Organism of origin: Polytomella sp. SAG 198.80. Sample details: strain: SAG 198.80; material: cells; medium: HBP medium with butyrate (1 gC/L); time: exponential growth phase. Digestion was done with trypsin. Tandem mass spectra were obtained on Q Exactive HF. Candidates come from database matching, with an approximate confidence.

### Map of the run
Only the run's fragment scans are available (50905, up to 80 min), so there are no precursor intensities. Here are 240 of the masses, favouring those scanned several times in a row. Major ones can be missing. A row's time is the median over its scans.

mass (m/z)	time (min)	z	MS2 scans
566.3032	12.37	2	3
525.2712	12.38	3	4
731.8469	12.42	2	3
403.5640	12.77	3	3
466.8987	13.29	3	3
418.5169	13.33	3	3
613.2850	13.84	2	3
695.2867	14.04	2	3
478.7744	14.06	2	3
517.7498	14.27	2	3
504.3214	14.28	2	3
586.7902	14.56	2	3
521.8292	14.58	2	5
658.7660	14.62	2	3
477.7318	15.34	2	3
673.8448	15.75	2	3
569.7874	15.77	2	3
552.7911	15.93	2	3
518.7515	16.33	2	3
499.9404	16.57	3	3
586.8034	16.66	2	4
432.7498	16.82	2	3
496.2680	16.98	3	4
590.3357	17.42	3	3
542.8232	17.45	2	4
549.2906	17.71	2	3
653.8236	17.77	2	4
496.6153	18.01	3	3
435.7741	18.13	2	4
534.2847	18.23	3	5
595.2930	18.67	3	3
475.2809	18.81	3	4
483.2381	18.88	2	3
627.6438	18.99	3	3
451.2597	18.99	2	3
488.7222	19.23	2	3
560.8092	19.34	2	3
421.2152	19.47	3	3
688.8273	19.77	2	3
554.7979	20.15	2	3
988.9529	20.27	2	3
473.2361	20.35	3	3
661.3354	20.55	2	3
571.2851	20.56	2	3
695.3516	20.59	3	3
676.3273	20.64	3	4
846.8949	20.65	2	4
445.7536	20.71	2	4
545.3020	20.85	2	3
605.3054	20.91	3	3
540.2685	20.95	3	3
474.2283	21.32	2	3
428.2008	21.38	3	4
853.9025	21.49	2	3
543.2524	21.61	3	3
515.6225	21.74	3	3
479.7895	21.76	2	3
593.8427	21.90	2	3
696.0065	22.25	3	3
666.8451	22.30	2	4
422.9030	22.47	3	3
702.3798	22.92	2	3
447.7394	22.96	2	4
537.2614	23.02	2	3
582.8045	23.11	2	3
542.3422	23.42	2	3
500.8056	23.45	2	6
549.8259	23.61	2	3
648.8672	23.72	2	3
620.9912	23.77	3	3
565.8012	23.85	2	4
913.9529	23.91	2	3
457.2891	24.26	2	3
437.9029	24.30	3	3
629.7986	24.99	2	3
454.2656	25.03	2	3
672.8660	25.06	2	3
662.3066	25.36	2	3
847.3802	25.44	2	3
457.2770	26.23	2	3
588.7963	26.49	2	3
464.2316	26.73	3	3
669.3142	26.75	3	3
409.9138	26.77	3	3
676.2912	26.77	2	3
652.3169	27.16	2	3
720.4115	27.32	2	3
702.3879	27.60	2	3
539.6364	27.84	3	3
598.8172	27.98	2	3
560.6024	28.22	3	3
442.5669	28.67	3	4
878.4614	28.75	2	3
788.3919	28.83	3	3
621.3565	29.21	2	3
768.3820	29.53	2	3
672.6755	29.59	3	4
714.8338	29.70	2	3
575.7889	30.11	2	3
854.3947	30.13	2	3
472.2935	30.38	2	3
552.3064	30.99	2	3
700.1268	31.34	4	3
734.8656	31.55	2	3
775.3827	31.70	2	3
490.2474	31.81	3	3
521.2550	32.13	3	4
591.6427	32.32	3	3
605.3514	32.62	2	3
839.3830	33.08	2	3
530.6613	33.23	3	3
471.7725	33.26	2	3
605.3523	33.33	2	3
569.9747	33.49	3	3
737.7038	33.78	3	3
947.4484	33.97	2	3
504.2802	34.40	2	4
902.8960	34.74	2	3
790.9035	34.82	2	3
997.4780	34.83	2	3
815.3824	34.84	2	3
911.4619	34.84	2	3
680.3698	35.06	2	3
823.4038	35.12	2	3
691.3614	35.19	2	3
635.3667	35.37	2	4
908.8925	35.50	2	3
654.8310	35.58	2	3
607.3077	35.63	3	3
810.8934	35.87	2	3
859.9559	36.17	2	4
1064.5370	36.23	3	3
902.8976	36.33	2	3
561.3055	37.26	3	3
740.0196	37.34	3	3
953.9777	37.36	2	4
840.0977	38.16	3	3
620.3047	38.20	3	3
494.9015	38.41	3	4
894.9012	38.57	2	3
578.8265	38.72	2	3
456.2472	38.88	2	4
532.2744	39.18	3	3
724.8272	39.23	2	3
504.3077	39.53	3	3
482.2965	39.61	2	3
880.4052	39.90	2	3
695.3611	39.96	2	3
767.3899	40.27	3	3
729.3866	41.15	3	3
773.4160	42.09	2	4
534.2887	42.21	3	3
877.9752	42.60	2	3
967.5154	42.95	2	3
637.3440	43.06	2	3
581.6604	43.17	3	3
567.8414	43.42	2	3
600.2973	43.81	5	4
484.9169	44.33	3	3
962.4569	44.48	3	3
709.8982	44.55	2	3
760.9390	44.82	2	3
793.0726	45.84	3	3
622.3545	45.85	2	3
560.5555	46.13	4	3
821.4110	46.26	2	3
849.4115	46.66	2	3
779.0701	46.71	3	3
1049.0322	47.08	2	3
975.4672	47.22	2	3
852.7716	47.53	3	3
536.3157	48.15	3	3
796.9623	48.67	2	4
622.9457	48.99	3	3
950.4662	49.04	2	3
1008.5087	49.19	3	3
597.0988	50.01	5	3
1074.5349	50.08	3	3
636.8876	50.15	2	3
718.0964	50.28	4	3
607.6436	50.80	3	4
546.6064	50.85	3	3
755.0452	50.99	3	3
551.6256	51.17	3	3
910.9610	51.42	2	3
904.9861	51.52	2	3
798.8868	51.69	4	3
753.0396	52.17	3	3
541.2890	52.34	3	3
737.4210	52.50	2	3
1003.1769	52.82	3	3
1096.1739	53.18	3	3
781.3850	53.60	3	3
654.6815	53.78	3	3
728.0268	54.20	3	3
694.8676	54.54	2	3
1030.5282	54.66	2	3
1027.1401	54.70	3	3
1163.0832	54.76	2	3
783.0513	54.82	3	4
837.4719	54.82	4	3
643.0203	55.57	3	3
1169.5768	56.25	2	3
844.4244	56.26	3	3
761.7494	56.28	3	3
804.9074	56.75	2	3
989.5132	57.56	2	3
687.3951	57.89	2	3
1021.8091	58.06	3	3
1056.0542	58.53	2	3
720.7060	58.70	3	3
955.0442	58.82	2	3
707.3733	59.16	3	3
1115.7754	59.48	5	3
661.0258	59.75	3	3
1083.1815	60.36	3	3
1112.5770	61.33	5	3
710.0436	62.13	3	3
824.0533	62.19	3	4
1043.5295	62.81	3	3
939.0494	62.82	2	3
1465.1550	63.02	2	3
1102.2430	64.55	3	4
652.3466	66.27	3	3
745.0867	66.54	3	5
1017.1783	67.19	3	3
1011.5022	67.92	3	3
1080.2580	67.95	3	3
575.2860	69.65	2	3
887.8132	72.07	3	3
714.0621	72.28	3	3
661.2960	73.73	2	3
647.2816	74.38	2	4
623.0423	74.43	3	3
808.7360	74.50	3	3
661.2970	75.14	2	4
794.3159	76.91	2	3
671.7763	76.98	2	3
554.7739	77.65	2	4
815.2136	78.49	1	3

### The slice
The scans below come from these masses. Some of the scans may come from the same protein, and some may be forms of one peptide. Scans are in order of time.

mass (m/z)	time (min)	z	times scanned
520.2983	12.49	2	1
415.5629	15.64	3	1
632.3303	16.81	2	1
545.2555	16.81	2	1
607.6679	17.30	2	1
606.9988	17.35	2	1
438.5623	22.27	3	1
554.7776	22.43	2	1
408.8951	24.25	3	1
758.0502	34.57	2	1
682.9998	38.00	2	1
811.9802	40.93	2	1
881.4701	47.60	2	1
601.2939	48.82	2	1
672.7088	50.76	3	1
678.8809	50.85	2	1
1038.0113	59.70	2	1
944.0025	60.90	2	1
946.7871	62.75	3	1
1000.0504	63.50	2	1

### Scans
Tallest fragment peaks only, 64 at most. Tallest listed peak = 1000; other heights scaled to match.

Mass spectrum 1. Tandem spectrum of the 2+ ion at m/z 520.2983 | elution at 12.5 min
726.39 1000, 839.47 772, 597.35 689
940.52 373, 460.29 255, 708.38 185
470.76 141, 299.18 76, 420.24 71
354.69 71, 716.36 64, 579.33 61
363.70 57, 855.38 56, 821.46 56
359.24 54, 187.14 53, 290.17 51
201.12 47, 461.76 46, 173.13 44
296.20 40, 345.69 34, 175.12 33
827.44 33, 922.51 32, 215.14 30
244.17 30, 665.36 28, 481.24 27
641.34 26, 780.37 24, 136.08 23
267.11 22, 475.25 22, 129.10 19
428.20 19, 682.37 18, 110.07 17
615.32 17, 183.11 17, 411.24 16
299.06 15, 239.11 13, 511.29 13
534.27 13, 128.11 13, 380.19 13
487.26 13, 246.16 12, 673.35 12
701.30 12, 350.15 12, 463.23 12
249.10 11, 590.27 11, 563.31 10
Putative peptide: VLVSGPGPSAR
P(correct): 90%
From: Serine/threonine-protein phosphatase (PPAR00522_LOCUS13700, A0A7S0V3D6, Polytomella parva)
Peak labels:
175.12: y1
246.16: y2
461.76: y10-H2O++
470.76: y10++
487.26: y5
511.29: prec-H2O++
641.34: y7
827.44: y9
922.51: y10-H2O
940.52: y10

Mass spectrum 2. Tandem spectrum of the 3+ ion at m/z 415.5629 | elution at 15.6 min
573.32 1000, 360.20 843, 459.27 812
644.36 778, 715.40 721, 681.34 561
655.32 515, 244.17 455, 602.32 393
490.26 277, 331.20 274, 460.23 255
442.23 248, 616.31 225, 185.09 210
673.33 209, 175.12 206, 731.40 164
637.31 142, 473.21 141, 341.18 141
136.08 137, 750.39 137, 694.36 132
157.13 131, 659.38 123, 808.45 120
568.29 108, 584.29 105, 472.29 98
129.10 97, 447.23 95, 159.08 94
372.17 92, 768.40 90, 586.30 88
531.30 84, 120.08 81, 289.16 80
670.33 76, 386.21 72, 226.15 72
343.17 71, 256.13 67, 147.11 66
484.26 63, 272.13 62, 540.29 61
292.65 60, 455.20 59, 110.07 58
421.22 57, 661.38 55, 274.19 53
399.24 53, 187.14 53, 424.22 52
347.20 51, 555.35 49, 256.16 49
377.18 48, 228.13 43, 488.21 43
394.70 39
Putative peptide: YAHTLSLVANR
P(correct): 99%
From: Serine/threonine-protein phosphatase (PPAR00522_LOCUS13700, A0A7S0V3D6, Polytomella parva)
Peak labels:
110.07: imm H
136.08: imm Y
175.12: y1
272.13: y2-NH3
289.16: y2
343.17: y3-NH3
360.20: y3
372.17: b3
455.20: b4-H2O
459.27: y4
473.21: b4
568.29: b5-H2O
586.30: b5
655.32: b6-H2O
659.38: y6
673.33: b6
768.40: b7-H2O

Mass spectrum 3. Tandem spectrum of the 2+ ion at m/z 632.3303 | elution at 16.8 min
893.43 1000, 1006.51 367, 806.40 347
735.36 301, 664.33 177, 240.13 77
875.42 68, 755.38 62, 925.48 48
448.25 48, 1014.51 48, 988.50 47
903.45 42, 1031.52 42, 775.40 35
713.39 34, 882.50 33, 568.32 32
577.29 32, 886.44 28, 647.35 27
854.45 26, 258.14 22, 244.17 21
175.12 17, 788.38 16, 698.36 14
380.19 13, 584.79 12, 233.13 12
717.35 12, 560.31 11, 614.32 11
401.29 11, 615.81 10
Putative peptide: GTVLSAASESVSR
P(correct): 99%
From: SET domain-containing protein (PPAR00522_LOCUS8263, A0A7S0YEG9, Polytomella parva)
Peak labels:
175.12: y1
240.13: b3-H2O
258.14: b3
448.25: y4
577.29: y5
664.33: y6
717.35: y7-H2O
735.36: y7
788.38: y8-H2O
806.40: y8
875.42: y9-H2O
893.43: y9
903.45: b10
988.50: y10-H2O
1006.51: y10

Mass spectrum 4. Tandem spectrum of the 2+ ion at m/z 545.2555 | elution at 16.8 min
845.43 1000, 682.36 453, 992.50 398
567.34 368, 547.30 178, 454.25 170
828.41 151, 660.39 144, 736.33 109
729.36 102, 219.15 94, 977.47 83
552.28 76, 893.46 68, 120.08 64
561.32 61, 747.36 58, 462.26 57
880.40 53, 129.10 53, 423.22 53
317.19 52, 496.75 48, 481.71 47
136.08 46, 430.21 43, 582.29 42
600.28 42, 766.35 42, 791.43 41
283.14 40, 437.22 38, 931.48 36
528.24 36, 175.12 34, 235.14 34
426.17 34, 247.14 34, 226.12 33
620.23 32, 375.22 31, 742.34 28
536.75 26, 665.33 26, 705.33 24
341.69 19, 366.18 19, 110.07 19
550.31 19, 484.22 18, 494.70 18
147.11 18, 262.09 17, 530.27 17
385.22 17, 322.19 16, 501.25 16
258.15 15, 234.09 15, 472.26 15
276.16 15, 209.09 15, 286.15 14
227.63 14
Putative peptide: C[Carbamidomethyl]TVFSNYAK
P(correct): 90%
From: Amine oxidase domain-containing protein (PPAR00522_LOCUS11308, A0A7S0UXR5, Polytomella parva)
Peak labels:
120.08: imm F
129.10: y1-H2O
136.08: imm Y
147.11: y1
234.09: a2
262.09: b2
536.75: prec-NH3++
582.29: y5
729.36: y6
828.41: y7

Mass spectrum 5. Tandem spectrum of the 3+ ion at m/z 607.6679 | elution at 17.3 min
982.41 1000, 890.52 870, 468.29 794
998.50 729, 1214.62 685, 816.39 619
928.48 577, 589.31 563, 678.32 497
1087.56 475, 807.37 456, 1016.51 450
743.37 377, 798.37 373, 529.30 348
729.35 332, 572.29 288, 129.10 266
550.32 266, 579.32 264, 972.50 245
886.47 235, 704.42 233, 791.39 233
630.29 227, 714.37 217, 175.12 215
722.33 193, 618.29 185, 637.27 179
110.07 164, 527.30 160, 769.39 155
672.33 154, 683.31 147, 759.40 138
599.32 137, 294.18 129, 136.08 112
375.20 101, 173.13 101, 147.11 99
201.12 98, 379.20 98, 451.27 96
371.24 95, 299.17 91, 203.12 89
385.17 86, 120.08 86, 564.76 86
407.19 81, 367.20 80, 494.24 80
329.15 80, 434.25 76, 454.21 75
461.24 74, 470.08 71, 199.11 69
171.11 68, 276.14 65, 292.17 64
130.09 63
Putative peptide: SREEGAVSISVVHPPVR via the M+2 peak
P(correct): 99%
From: Uncharacterized protein (PPAR00522_LOCUS15028, A0A7S0V674, Polytomella parva)
Peak labels:
110.07: imm H
175.12: y1
294.18: internal PPV
371.24: y3
451.27: y4-NH3
468.29: y4
630.29: b6
704.42: y6
729.35: b7
798.37: b8-H2O
816.39: b8
890.52: y8
998.50: b10-H2O
1016.51: b10
1214.62: b12

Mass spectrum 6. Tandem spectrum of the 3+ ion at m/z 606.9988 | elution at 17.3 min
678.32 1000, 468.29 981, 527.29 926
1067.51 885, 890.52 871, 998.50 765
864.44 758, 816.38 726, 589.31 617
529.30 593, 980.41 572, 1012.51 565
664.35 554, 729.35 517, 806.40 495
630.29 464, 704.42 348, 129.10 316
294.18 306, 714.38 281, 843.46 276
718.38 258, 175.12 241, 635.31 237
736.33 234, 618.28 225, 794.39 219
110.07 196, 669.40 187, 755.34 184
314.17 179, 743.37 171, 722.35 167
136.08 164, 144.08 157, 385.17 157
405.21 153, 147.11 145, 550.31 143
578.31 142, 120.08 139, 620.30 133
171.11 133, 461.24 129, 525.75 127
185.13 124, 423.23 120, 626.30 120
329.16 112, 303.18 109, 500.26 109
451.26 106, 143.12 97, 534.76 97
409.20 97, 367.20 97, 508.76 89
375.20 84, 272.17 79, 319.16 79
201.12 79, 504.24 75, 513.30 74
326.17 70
Putative peptide: SREEGAVSISVVHPPVR
P(correct): 99%
From: Uncharacterized protein (PPAR00522_LOCUS15028, A0A7S0V674, Polytomella parva)
Peak labels:
110.07: imm H
175.12: y1
294.18: internal PPV
303.18: y5++
451.26: y4-NH3
468.29: y4
508.76: b10++
630.29: b6
704.42: y6
729.35: b7
816.38: b8
890.52: y8
998.50: b10-H2O

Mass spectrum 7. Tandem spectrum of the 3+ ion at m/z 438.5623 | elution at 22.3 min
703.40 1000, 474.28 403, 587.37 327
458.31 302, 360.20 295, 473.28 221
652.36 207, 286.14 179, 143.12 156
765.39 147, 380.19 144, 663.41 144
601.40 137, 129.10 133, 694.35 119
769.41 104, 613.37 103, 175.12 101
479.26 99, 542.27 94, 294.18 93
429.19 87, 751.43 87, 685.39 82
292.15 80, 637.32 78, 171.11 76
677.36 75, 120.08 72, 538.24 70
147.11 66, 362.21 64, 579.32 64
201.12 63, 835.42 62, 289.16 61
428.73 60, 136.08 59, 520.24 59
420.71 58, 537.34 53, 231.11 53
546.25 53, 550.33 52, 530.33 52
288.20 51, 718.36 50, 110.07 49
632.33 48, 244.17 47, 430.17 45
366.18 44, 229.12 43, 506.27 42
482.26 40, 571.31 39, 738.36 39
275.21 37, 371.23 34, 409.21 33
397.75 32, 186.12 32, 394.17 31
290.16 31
Putative peptide: LEHVPTVEDFK
P(correct): 90%
From: SET domain-containing protein (PPAR00522_LOCUS8263, A0A7S0YEG9, Polytomella parva)
Peak labels:
110.07: imm H
120.08: imm F
129.10: y1-H2O
147.11: y1
294.18: y2
380.19: b3
409.21: y3
479.26: b4
520.24: y4-H2O
538.24: y4
637.32: y5
677.36: b6
738.36: y6
835.42: y7

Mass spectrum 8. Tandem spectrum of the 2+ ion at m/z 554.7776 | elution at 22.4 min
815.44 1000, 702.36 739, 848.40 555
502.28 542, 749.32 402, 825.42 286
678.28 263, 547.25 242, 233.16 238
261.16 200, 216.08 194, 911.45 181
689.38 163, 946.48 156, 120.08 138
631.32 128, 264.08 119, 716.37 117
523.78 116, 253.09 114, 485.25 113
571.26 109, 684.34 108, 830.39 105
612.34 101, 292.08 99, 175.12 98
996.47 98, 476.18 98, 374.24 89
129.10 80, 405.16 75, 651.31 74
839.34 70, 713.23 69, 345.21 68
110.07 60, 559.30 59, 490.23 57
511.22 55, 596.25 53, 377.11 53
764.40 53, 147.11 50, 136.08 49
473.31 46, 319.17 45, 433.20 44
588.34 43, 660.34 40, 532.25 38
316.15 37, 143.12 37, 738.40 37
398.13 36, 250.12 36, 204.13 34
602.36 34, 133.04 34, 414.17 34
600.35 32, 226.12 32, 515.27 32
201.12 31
Putative peptide: FLVAMGGNDGK
P(correct): 99%
From: Serine/threonine-protein phosphatase (PPAR00522_LOCUS13700, A0A7S0V3D6, Polytomella parva)
Peak labels:
120.08: imm F
129.10: y1-H2O
147.11: y1
204.13: y2
233.16: a2
261.16: b2
319.17: y3
433.20: y4
490.23: y5
547.25: y6
678.28: y7
749.32: y8
830.39: y9-H2O
848.40: y9

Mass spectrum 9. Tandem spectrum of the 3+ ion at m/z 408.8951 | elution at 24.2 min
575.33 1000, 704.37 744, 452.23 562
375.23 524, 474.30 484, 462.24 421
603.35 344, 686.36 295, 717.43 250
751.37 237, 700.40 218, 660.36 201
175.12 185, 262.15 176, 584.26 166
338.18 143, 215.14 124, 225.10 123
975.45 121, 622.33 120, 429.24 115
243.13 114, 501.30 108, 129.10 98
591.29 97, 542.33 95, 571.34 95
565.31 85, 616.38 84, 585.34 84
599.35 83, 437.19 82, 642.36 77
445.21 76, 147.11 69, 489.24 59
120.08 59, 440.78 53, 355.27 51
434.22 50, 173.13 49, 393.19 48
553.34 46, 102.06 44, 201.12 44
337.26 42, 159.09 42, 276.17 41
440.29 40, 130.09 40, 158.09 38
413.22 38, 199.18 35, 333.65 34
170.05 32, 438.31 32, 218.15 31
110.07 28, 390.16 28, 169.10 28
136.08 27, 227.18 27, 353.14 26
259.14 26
Putative peptide: SHLNLGEVLSR
P(correct): 99%
From: SET domain-containing protein (PPAR00522_LOCUS8263, A0A7S0YEG9, Polytomella parva)
Peak labels:
102.06: imm E
110.07: imm H
158.09: y1-NH3
175.12: y1
225.10: b2
262.15: y2
338.18: b3
375.23: y3
434.22: b4-H2O
452.23: b4
474.30: y4
565.31: b5
585.34: y5-H2O
622.33: b6
642.36: y6-H2O
660.36: y6
751.37: b7

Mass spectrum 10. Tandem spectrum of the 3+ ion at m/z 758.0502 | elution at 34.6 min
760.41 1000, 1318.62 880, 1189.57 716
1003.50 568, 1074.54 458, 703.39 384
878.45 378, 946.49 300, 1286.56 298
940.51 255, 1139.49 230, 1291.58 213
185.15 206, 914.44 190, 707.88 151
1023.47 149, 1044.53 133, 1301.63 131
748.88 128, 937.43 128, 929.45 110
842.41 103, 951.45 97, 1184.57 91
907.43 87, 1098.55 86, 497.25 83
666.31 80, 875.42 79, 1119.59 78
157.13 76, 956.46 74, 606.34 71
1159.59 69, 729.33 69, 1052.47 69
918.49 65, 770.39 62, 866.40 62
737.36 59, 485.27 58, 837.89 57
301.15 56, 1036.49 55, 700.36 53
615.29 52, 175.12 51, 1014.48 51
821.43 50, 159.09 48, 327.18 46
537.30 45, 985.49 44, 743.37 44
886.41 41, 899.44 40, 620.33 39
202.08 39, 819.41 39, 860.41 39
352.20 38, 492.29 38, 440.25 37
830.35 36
Putative peptide: AISNVINNKEDAGWGPNAVFR
P(correct): 99%
From: Amine oxidase domain-containing protein (PPAR00522_LOCUS11308, A0A7S0UXR5, Polytomella parva)
Peak labels:
157.13: a2
159.09: imm W
175.12: y1
202.08: internal SN
301.15: internal SNV
352.20: y6++
485.27: b5
492.29: y4
606.34: y5
703.39: y6
743.37: y7-NH3
760.41: y7
837.89: y15++
946.49: y8
1003.50: y9
1074.54: y10
1189.57: y11
1318.62: y12

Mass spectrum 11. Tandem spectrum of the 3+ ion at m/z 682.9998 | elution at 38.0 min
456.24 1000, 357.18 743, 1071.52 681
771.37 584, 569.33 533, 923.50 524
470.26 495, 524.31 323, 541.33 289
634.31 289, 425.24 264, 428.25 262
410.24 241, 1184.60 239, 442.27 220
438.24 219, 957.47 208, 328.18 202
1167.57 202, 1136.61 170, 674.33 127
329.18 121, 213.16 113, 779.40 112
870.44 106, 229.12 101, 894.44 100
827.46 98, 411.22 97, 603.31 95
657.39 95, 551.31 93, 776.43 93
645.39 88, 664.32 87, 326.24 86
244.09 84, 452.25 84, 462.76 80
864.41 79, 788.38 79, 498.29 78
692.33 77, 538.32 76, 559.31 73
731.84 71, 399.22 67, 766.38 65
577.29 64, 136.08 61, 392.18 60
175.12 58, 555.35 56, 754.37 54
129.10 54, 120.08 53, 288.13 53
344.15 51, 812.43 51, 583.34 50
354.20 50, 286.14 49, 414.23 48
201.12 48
Putative peptide: SPTWIDYINSVHGNTAGSK
P(correct): 99%
From: Serine/threonine-protein phosphatase (PPAR00522_LOCUS13700, A0A7S0V3D6, Polytomella parva)
Peak labels:
129.10: y1-H2O
136.08: imm Y
286.14: b3
344.15: internal GNTA
392.18: internal IDY
414.23: internal INSV
577.29: y6
634.31: y7
674.33: y13++
731.84: y14++
771.37: y8
779.40: y15-H2O++
870.44: y9
957.47: y10
1071.52: y11
1167.57: y12-NH3
1184.60: y12

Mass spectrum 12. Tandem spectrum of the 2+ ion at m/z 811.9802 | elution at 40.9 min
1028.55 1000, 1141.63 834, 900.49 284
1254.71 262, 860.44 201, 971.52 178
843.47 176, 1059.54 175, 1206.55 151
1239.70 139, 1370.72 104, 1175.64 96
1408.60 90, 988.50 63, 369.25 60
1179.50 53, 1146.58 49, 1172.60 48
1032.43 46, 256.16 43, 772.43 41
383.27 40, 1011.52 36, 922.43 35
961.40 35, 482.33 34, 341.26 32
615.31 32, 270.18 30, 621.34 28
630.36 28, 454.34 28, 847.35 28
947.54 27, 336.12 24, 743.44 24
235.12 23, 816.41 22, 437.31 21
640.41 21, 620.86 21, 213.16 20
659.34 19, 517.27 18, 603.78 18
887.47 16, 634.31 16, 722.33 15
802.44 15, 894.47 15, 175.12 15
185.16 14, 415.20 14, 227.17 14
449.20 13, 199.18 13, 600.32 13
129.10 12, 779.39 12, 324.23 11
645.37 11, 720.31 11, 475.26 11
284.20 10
Putative peptide: VGVLIIGAGPTGLGAATR
P(correct): 99%
From: Amine oxidase domain-containing protein (PPAR00522_LOCUS11308, A0A7S0UXR5, Polytomella parva)
Peak labels:
129.10: a2
175.12: y1
185.16: internal VL-CO
199.18: internal LI-CO
213.16: internal VL
227.17: internal LI
256.16: b3
270.18: internal GVL
284.20: internal IIG
341.26: a4
369.25: b4
383.27: internal GVLI
454.34: a5
475.26: y5
482.33: b5
645.37: y7
843.47: y9
900.49: y10
971.52: y11
1011.52: y12-NH3
1028.55: y12
1141.63: y13
1254.71: y14

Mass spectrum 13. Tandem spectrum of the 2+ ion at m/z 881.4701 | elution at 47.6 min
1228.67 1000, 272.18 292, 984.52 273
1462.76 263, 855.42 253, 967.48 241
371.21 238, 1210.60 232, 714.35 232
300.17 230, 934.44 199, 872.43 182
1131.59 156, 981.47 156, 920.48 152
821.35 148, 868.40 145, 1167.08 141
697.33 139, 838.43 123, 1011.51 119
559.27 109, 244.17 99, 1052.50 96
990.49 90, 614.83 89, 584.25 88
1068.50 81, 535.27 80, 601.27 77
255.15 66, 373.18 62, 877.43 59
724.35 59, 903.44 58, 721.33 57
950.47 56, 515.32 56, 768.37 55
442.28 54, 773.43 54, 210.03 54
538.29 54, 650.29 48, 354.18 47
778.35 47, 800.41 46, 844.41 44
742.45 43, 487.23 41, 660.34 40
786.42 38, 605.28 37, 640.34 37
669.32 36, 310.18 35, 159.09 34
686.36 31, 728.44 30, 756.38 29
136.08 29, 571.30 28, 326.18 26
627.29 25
Putative peptide: WIAYPFQNNISALPK
P(correct): 99%
From: Amine oxidase domain-containing protein (PPAR00522_LOCUS11308, A0A7S0UXR5, Polytomella parva)
Peak labels:
136.08: imm Y
159.09: imm W
244.17: y2
272.18: a2
300.17: b2
371.21: b3
373.18: internal PFQ
487.23: internal PFQN
515.32: y5
601.27: internal PFQNN
614.83: y11++
714.35: internal PFQNNI
742.45: y7
1131.59: y10
1228.67: y11
1462.76: y13

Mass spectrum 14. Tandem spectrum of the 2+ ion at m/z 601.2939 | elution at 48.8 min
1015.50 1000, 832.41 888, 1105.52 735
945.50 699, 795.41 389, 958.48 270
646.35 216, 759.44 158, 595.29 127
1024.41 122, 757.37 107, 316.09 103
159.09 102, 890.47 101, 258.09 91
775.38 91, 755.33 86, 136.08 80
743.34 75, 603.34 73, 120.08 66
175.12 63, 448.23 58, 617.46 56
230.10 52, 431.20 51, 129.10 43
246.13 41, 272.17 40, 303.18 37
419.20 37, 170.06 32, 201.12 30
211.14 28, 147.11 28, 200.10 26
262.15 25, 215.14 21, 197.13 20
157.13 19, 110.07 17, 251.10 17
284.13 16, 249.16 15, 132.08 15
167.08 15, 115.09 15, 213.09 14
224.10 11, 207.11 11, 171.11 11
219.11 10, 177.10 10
Putative peptide: WGYSIFWSR
P(correct): 99%
From: SET domain-containing protein (PPAR00522_LOCUS8263, A0A7S0YEG9, Polytomella parva)
Peak labels:
120.08: imm F
136.08: imm Y
159.09: imm W
175.12: y1
262.15: y2
431.20: y3-NH3
448.23: y3
595.29: y4
795.41: y6
958.48: y7
1015.50: y8

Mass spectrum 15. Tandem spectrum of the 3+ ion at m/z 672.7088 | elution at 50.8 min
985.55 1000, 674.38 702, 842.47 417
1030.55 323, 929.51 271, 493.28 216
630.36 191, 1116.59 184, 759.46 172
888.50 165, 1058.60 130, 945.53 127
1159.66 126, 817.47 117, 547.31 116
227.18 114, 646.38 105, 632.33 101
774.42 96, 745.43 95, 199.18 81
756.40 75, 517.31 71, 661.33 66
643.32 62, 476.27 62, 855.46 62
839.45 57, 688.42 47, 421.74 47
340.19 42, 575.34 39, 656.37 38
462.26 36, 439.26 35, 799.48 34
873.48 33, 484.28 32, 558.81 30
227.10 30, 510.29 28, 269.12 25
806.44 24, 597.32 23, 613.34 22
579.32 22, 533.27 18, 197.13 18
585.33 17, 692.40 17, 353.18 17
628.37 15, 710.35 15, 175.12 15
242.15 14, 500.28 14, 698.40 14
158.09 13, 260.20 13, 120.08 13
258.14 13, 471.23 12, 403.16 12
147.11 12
Putative peptide: QIQYGALVLTSPLDQTLR
P(correct): 99%
From: Amine oxidase domain-containing protein (PPAR00522_LOCUS11308, A0A7S0UXR5, Polytomella parva)
Peak labels:
158.09: y1-NH3
175.12: y1
242.15: b2
353.18: b3-NH3
421.74: y7++
500.28: y4-NH3
517.31: y4
533.27: b4
613.34: y11-NH3++
632.33: y5
643.32: b6-H2O
661.33: b6
745.43: y6
756.40: b7-H2O
774.42: b7
842.47: y7
855.46: b8-H2O
873.48: b8
929.51: y8
1030.55: y9
Probably co-isolated: LLMPELVASIEK, 2+, precursor 671.89. Ions: y1 147.11, b2 227.18, y4 476.27, y5 547.31, y6 646.38, y7 759.46, y8 888.50, y9 985.55, y10 1116.59

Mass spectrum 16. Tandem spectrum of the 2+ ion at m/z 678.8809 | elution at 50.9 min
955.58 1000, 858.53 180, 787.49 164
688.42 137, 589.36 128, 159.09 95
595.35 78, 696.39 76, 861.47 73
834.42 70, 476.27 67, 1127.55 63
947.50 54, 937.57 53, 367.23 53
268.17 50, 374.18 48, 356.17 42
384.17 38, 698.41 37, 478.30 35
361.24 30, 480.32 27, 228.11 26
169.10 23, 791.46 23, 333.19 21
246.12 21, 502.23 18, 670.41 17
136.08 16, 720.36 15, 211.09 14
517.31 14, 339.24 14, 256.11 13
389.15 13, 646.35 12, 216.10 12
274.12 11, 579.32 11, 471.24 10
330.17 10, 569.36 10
Putative peptide: AGSWPAVVLDTLK
P(correct): 99%
From: Amine oxidase domain-containing protein (PPAR00522_LOCUS11308, A0A7S0UXR5, Polytomella parva)
Peak labels:
159.09: imm W
169.10: internal PA
216.10: b3
246.12: internal SW-CO
256.11: internal SW-H2O
268.17: internal PAV
274.12: internal SW
330.17: internal LDT
361.24: y3
367.23: internal PAVV
384.17: b4-H2O
476.27: y4
478.30: y9++
480.32: internal PAVVL
589.36: y5
595.35: internal PAVVLD
670.41: y6-H2O
688.42: y6
787.49: y7
858.53: y8
937.57: y9-H2O
955.58: y9

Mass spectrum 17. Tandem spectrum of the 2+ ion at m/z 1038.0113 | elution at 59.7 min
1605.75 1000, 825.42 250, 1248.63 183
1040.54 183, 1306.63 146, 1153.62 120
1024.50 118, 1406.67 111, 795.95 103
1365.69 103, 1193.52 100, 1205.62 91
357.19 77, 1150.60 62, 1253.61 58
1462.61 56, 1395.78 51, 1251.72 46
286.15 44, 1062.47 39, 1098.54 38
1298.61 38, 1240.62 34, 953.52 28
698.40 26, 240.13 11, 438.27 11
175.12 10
Putative peptide: VWAIPTTLMQC[Carbamidomethyl]NWLGER
P(correct): 90%
From: Amine oxidase domain-containing protein (PPAR00522_LOCUS11308, A0A7S0UXR5, Polytomella parva)
Peak labels:
175.12: y1
286.15: b2
357.19: b3
1062.47: y8
1193.52: y9
1605.75: y13

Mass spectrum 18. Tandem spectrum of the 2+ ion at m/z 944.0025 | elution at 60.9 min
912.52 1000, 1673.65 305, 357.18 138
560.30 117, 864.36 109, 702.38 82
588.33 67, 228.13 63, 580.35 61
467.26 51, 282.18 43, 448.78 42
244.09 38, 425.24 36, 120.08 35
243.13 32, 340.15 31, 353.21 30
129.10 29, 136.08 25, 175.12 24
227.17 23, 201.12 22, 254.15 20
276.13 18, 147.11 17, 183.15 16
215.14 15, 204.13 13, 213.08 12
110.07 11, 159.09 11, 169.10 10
Putative peptide: INELFNMLPLAANIEGK
P(correct): 90%
From: Serine/threonine-protein phosphatase (PPAR00522_LOCUS13700, A0A7S0V3D6, Polytomella parva)
Peak labels:
120.08: imm F
129.10: y1-H2O
147.11: y1
204.13: y2
215.14: internal EL-CO
228.13: b2
243.13: internal EL
244.09: internal NE
282.18: internal PLA
340.15: b3-NH3
357.18: b3
467.26: internal PLAAN
560.30: y5
702.38: y7
912.52: y9

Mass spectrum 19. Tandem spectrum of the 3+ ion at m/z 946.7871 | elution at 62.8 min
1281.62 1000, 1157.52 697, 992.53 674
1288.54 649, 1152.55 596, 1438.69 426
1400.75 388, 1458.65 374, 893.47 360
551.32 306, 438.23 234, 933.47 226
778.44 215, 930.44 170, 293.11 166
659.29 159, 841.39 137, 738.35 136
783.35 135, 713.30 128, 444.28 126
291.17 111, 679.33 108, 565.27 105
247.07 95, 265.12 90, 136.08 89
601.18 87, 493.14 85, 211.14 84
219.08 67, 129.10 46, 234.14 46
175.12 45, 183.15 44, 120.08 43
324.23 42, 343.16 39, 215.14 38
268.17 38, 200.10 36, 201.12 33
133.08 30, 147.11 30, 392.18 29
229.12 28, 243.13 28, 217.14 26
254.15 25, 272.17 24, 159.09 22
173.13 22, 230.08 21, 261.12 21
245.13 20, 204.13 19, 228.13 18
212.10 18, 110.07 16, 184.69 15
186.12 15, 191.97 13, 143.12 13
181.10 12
Putative peptide: YEVANQDHSLMLGVEC[Carbamidomethyl]VDNILFGSK
P(correct): 99%
From: Amine oxidase domain-containing protein (PPAR00522_LOCUS11308, A0A7S0UXR5, Polytomella parva)
Peak labels:
110.07: imm H
120.08: imm F
129.10: y1-H2O
136.08: imm Y
147.11: y1
173.13: internal SL-CO
201.12: internal SL
217.14: internal LM-CO
228.13: internal NI
229.12: internal EV
230.08: internal DN
234.14: y2
245.13: internal LM
265.12: a2
291.17: y3
293.11: b2
343.16: internal DNI
392.18: b3
438.23: y4
551.32: y5
778.44: y7
893.47: y8
992.53: y9
1152.55: y10
1157.52: b10
1281.62: y11
1288.54: b11
1458.65: b13

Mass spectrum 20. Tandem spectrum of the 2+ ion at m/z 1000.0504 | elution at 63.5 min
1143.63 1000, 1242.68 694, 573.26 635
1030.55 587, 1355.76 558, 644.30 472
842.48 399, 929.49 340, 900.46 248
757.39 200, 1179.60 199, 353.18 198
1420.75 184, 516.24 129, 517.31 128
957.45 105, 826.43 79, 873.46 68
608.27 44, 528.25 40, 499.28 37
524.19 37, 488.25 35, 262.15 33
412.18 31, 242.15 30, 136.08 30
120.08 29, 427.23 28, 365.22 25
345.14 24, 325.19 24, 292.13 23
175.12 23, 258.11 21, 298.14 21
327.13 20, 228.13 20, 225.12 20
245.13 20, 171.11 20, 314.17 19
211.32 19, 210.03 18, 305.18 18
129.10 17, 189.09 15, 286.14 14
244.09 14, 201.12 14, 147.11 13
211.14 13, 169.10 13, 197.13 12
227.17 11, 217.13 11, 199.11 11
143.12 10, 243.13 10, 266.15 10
Relative to scan 15, this peptide measures about 17.02 Da lighter. The peaks in common include that scan's y1, y4, y7, y8 and y9. Moved by the same mass: that scan's b4 to 516.24, b6 to 644.30, b7 to 757.39.
Putative peptide: [Gln->pyro-Glu]-QIQYGALVLTSPLDQTLR
P(correct): 99%
From: Amine oxidase domain-containing protein (PPAR00522_LOCUS11308, A0A7S0UXR5, Polytomella parva)
Peak labels:
136.08: imm Y
175.12: y1
189.09: internal TS
197.13: a2
211.14: internal PL
225.12: b2
242.15: internal IQ
244.09: internal DQ
286.14: internal TSP
292.13: internal QY
325.19: a3
327.13: internal DQT-H2O
345.14: internal DQT
353.18: b3
488.25: a4
516.24: b4
517.31: y4
573.26: b5
644.30: b6
757.39: b7
842.48: y7
929.49: y8
1030.55: y9
1143.63: y10

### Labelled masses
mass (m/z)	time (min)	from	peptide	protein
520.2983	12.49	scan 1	VLVSGPGPSAR	Serine/threonine-protein phosphatase (A0A7S0V3D6)
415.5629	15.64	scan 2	YAHTLSLVANR	Serine/threonine-protein phosphatase (A0A7S0V3D6)
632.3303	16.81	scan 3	GTVLSAASESVSR	SET domain-containing protein (A0A7S0YEG9)
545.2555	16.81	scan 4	C[Carbamidomethyl]TVFSNYAK	Amine oxidase domain-containing protein (A0A7S0UXR5)
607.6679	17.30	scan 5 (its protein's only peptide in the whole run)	SREEGAVSISVVHPPVR via the M+2 peak	Uncharacterized protein (A0A7S0V674) (rests on one peptide)
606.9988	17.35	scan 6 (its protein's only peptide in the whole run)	SREEGAVSISVVHPPVR	Uncharacterized protein (A0A7S0V674) (rests on one peptide)
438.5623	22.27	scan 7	LEHVPTVEDFK	SET domain-containing protein (A0A7S0YEG9)
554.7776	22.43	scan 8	FLVAMGGNDGK	Serine/threonine-protein phosphatase (A0A7S0V3D6)
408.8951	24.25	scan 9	SHLNLGEVLSR	SET domain-containing protein (A0A7S0YEG9)
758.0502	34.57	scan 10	AISNVINNKEDAGWGPNAVFR	Amine oxidase domain-containing protein (A0A7S0UXR5)
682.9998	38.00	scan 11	SPTWIDYINSVHGNTAGSK	Serine/threonine-protein phosphatase (A0A7S0V3D6)
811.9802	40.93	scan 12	VGVLIIGAGPTGLGAATR	Amine oxidase domain-containing protein (A0A7S0UXR5)
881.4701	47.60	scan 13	WIAYPFQNNISALPK	Amine oxidase domain-containing protein (A0A7S0UXR5)
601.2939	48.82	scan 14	WGYSIFWSR	SET domain-containing protein (A0A7S0YEG9)
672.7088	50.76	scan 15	QIQYGALVLTSPLDQTLR	Amine oxidase domain-containing protein (A0A7S0UXR5)
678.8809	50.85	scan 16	AGSWPAVVLDTLK	Amine oxidase domain-containing protein (A0A7S0UXR5)
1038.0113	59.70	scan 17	VWAIPTTLMQC[Carbamidomethyl]NWLGER	Amine oxidase domain-containing protein (A0A7S0UXR5)
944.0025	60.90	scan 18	INELFNMLPLAANIEGK	Serine/threonine-protein phosphatase (A0A7S0V3D6)
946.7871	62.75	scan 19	YEVANQDHSLMLGVEC[Carbamidomethyl]VDNILFGSK	Amine oxidase domain-containing protein (A0A7S0UXR5)
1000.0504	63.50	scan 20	[Gln->pyro-Glu]-QIQYGALVLTSPLDQTLR	Amine oxidase domain-containing protein (A0A7S0UXR5)

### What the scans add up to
- Scans 1, 2, 8, 11 and 18: 5 peptides of Serine/threonine-protein phosphatase (PPAR00522_LOCUS13700, A0A7S0V3D6, Polytomella parva). These scans cover residues 153-185, 369-387 and 705-721 of its 909 residues.
- Scans 3, 7, 9 and 14: 4 peptides of SET domain-containing protein (PPAR00522_LOCUS8263, A0A7S0YEG9, Polytomella parva). These scans cover residues 227-239, 261-280 and 484-494 of its 617 residues.
- Scans 4, 10, 12, 13, 15, 16, 17, 19 and 20: 8 peptides of Amine oxidase domain-containing protein (PPAR00522_LOCUS11308, A0A7S0UXR5, Polytomella parva). These scans cover residues 4-21, 98-112, 163-179, 188-208, 254-271, 318-326, 383-395 and 455-479 of its 508 residues.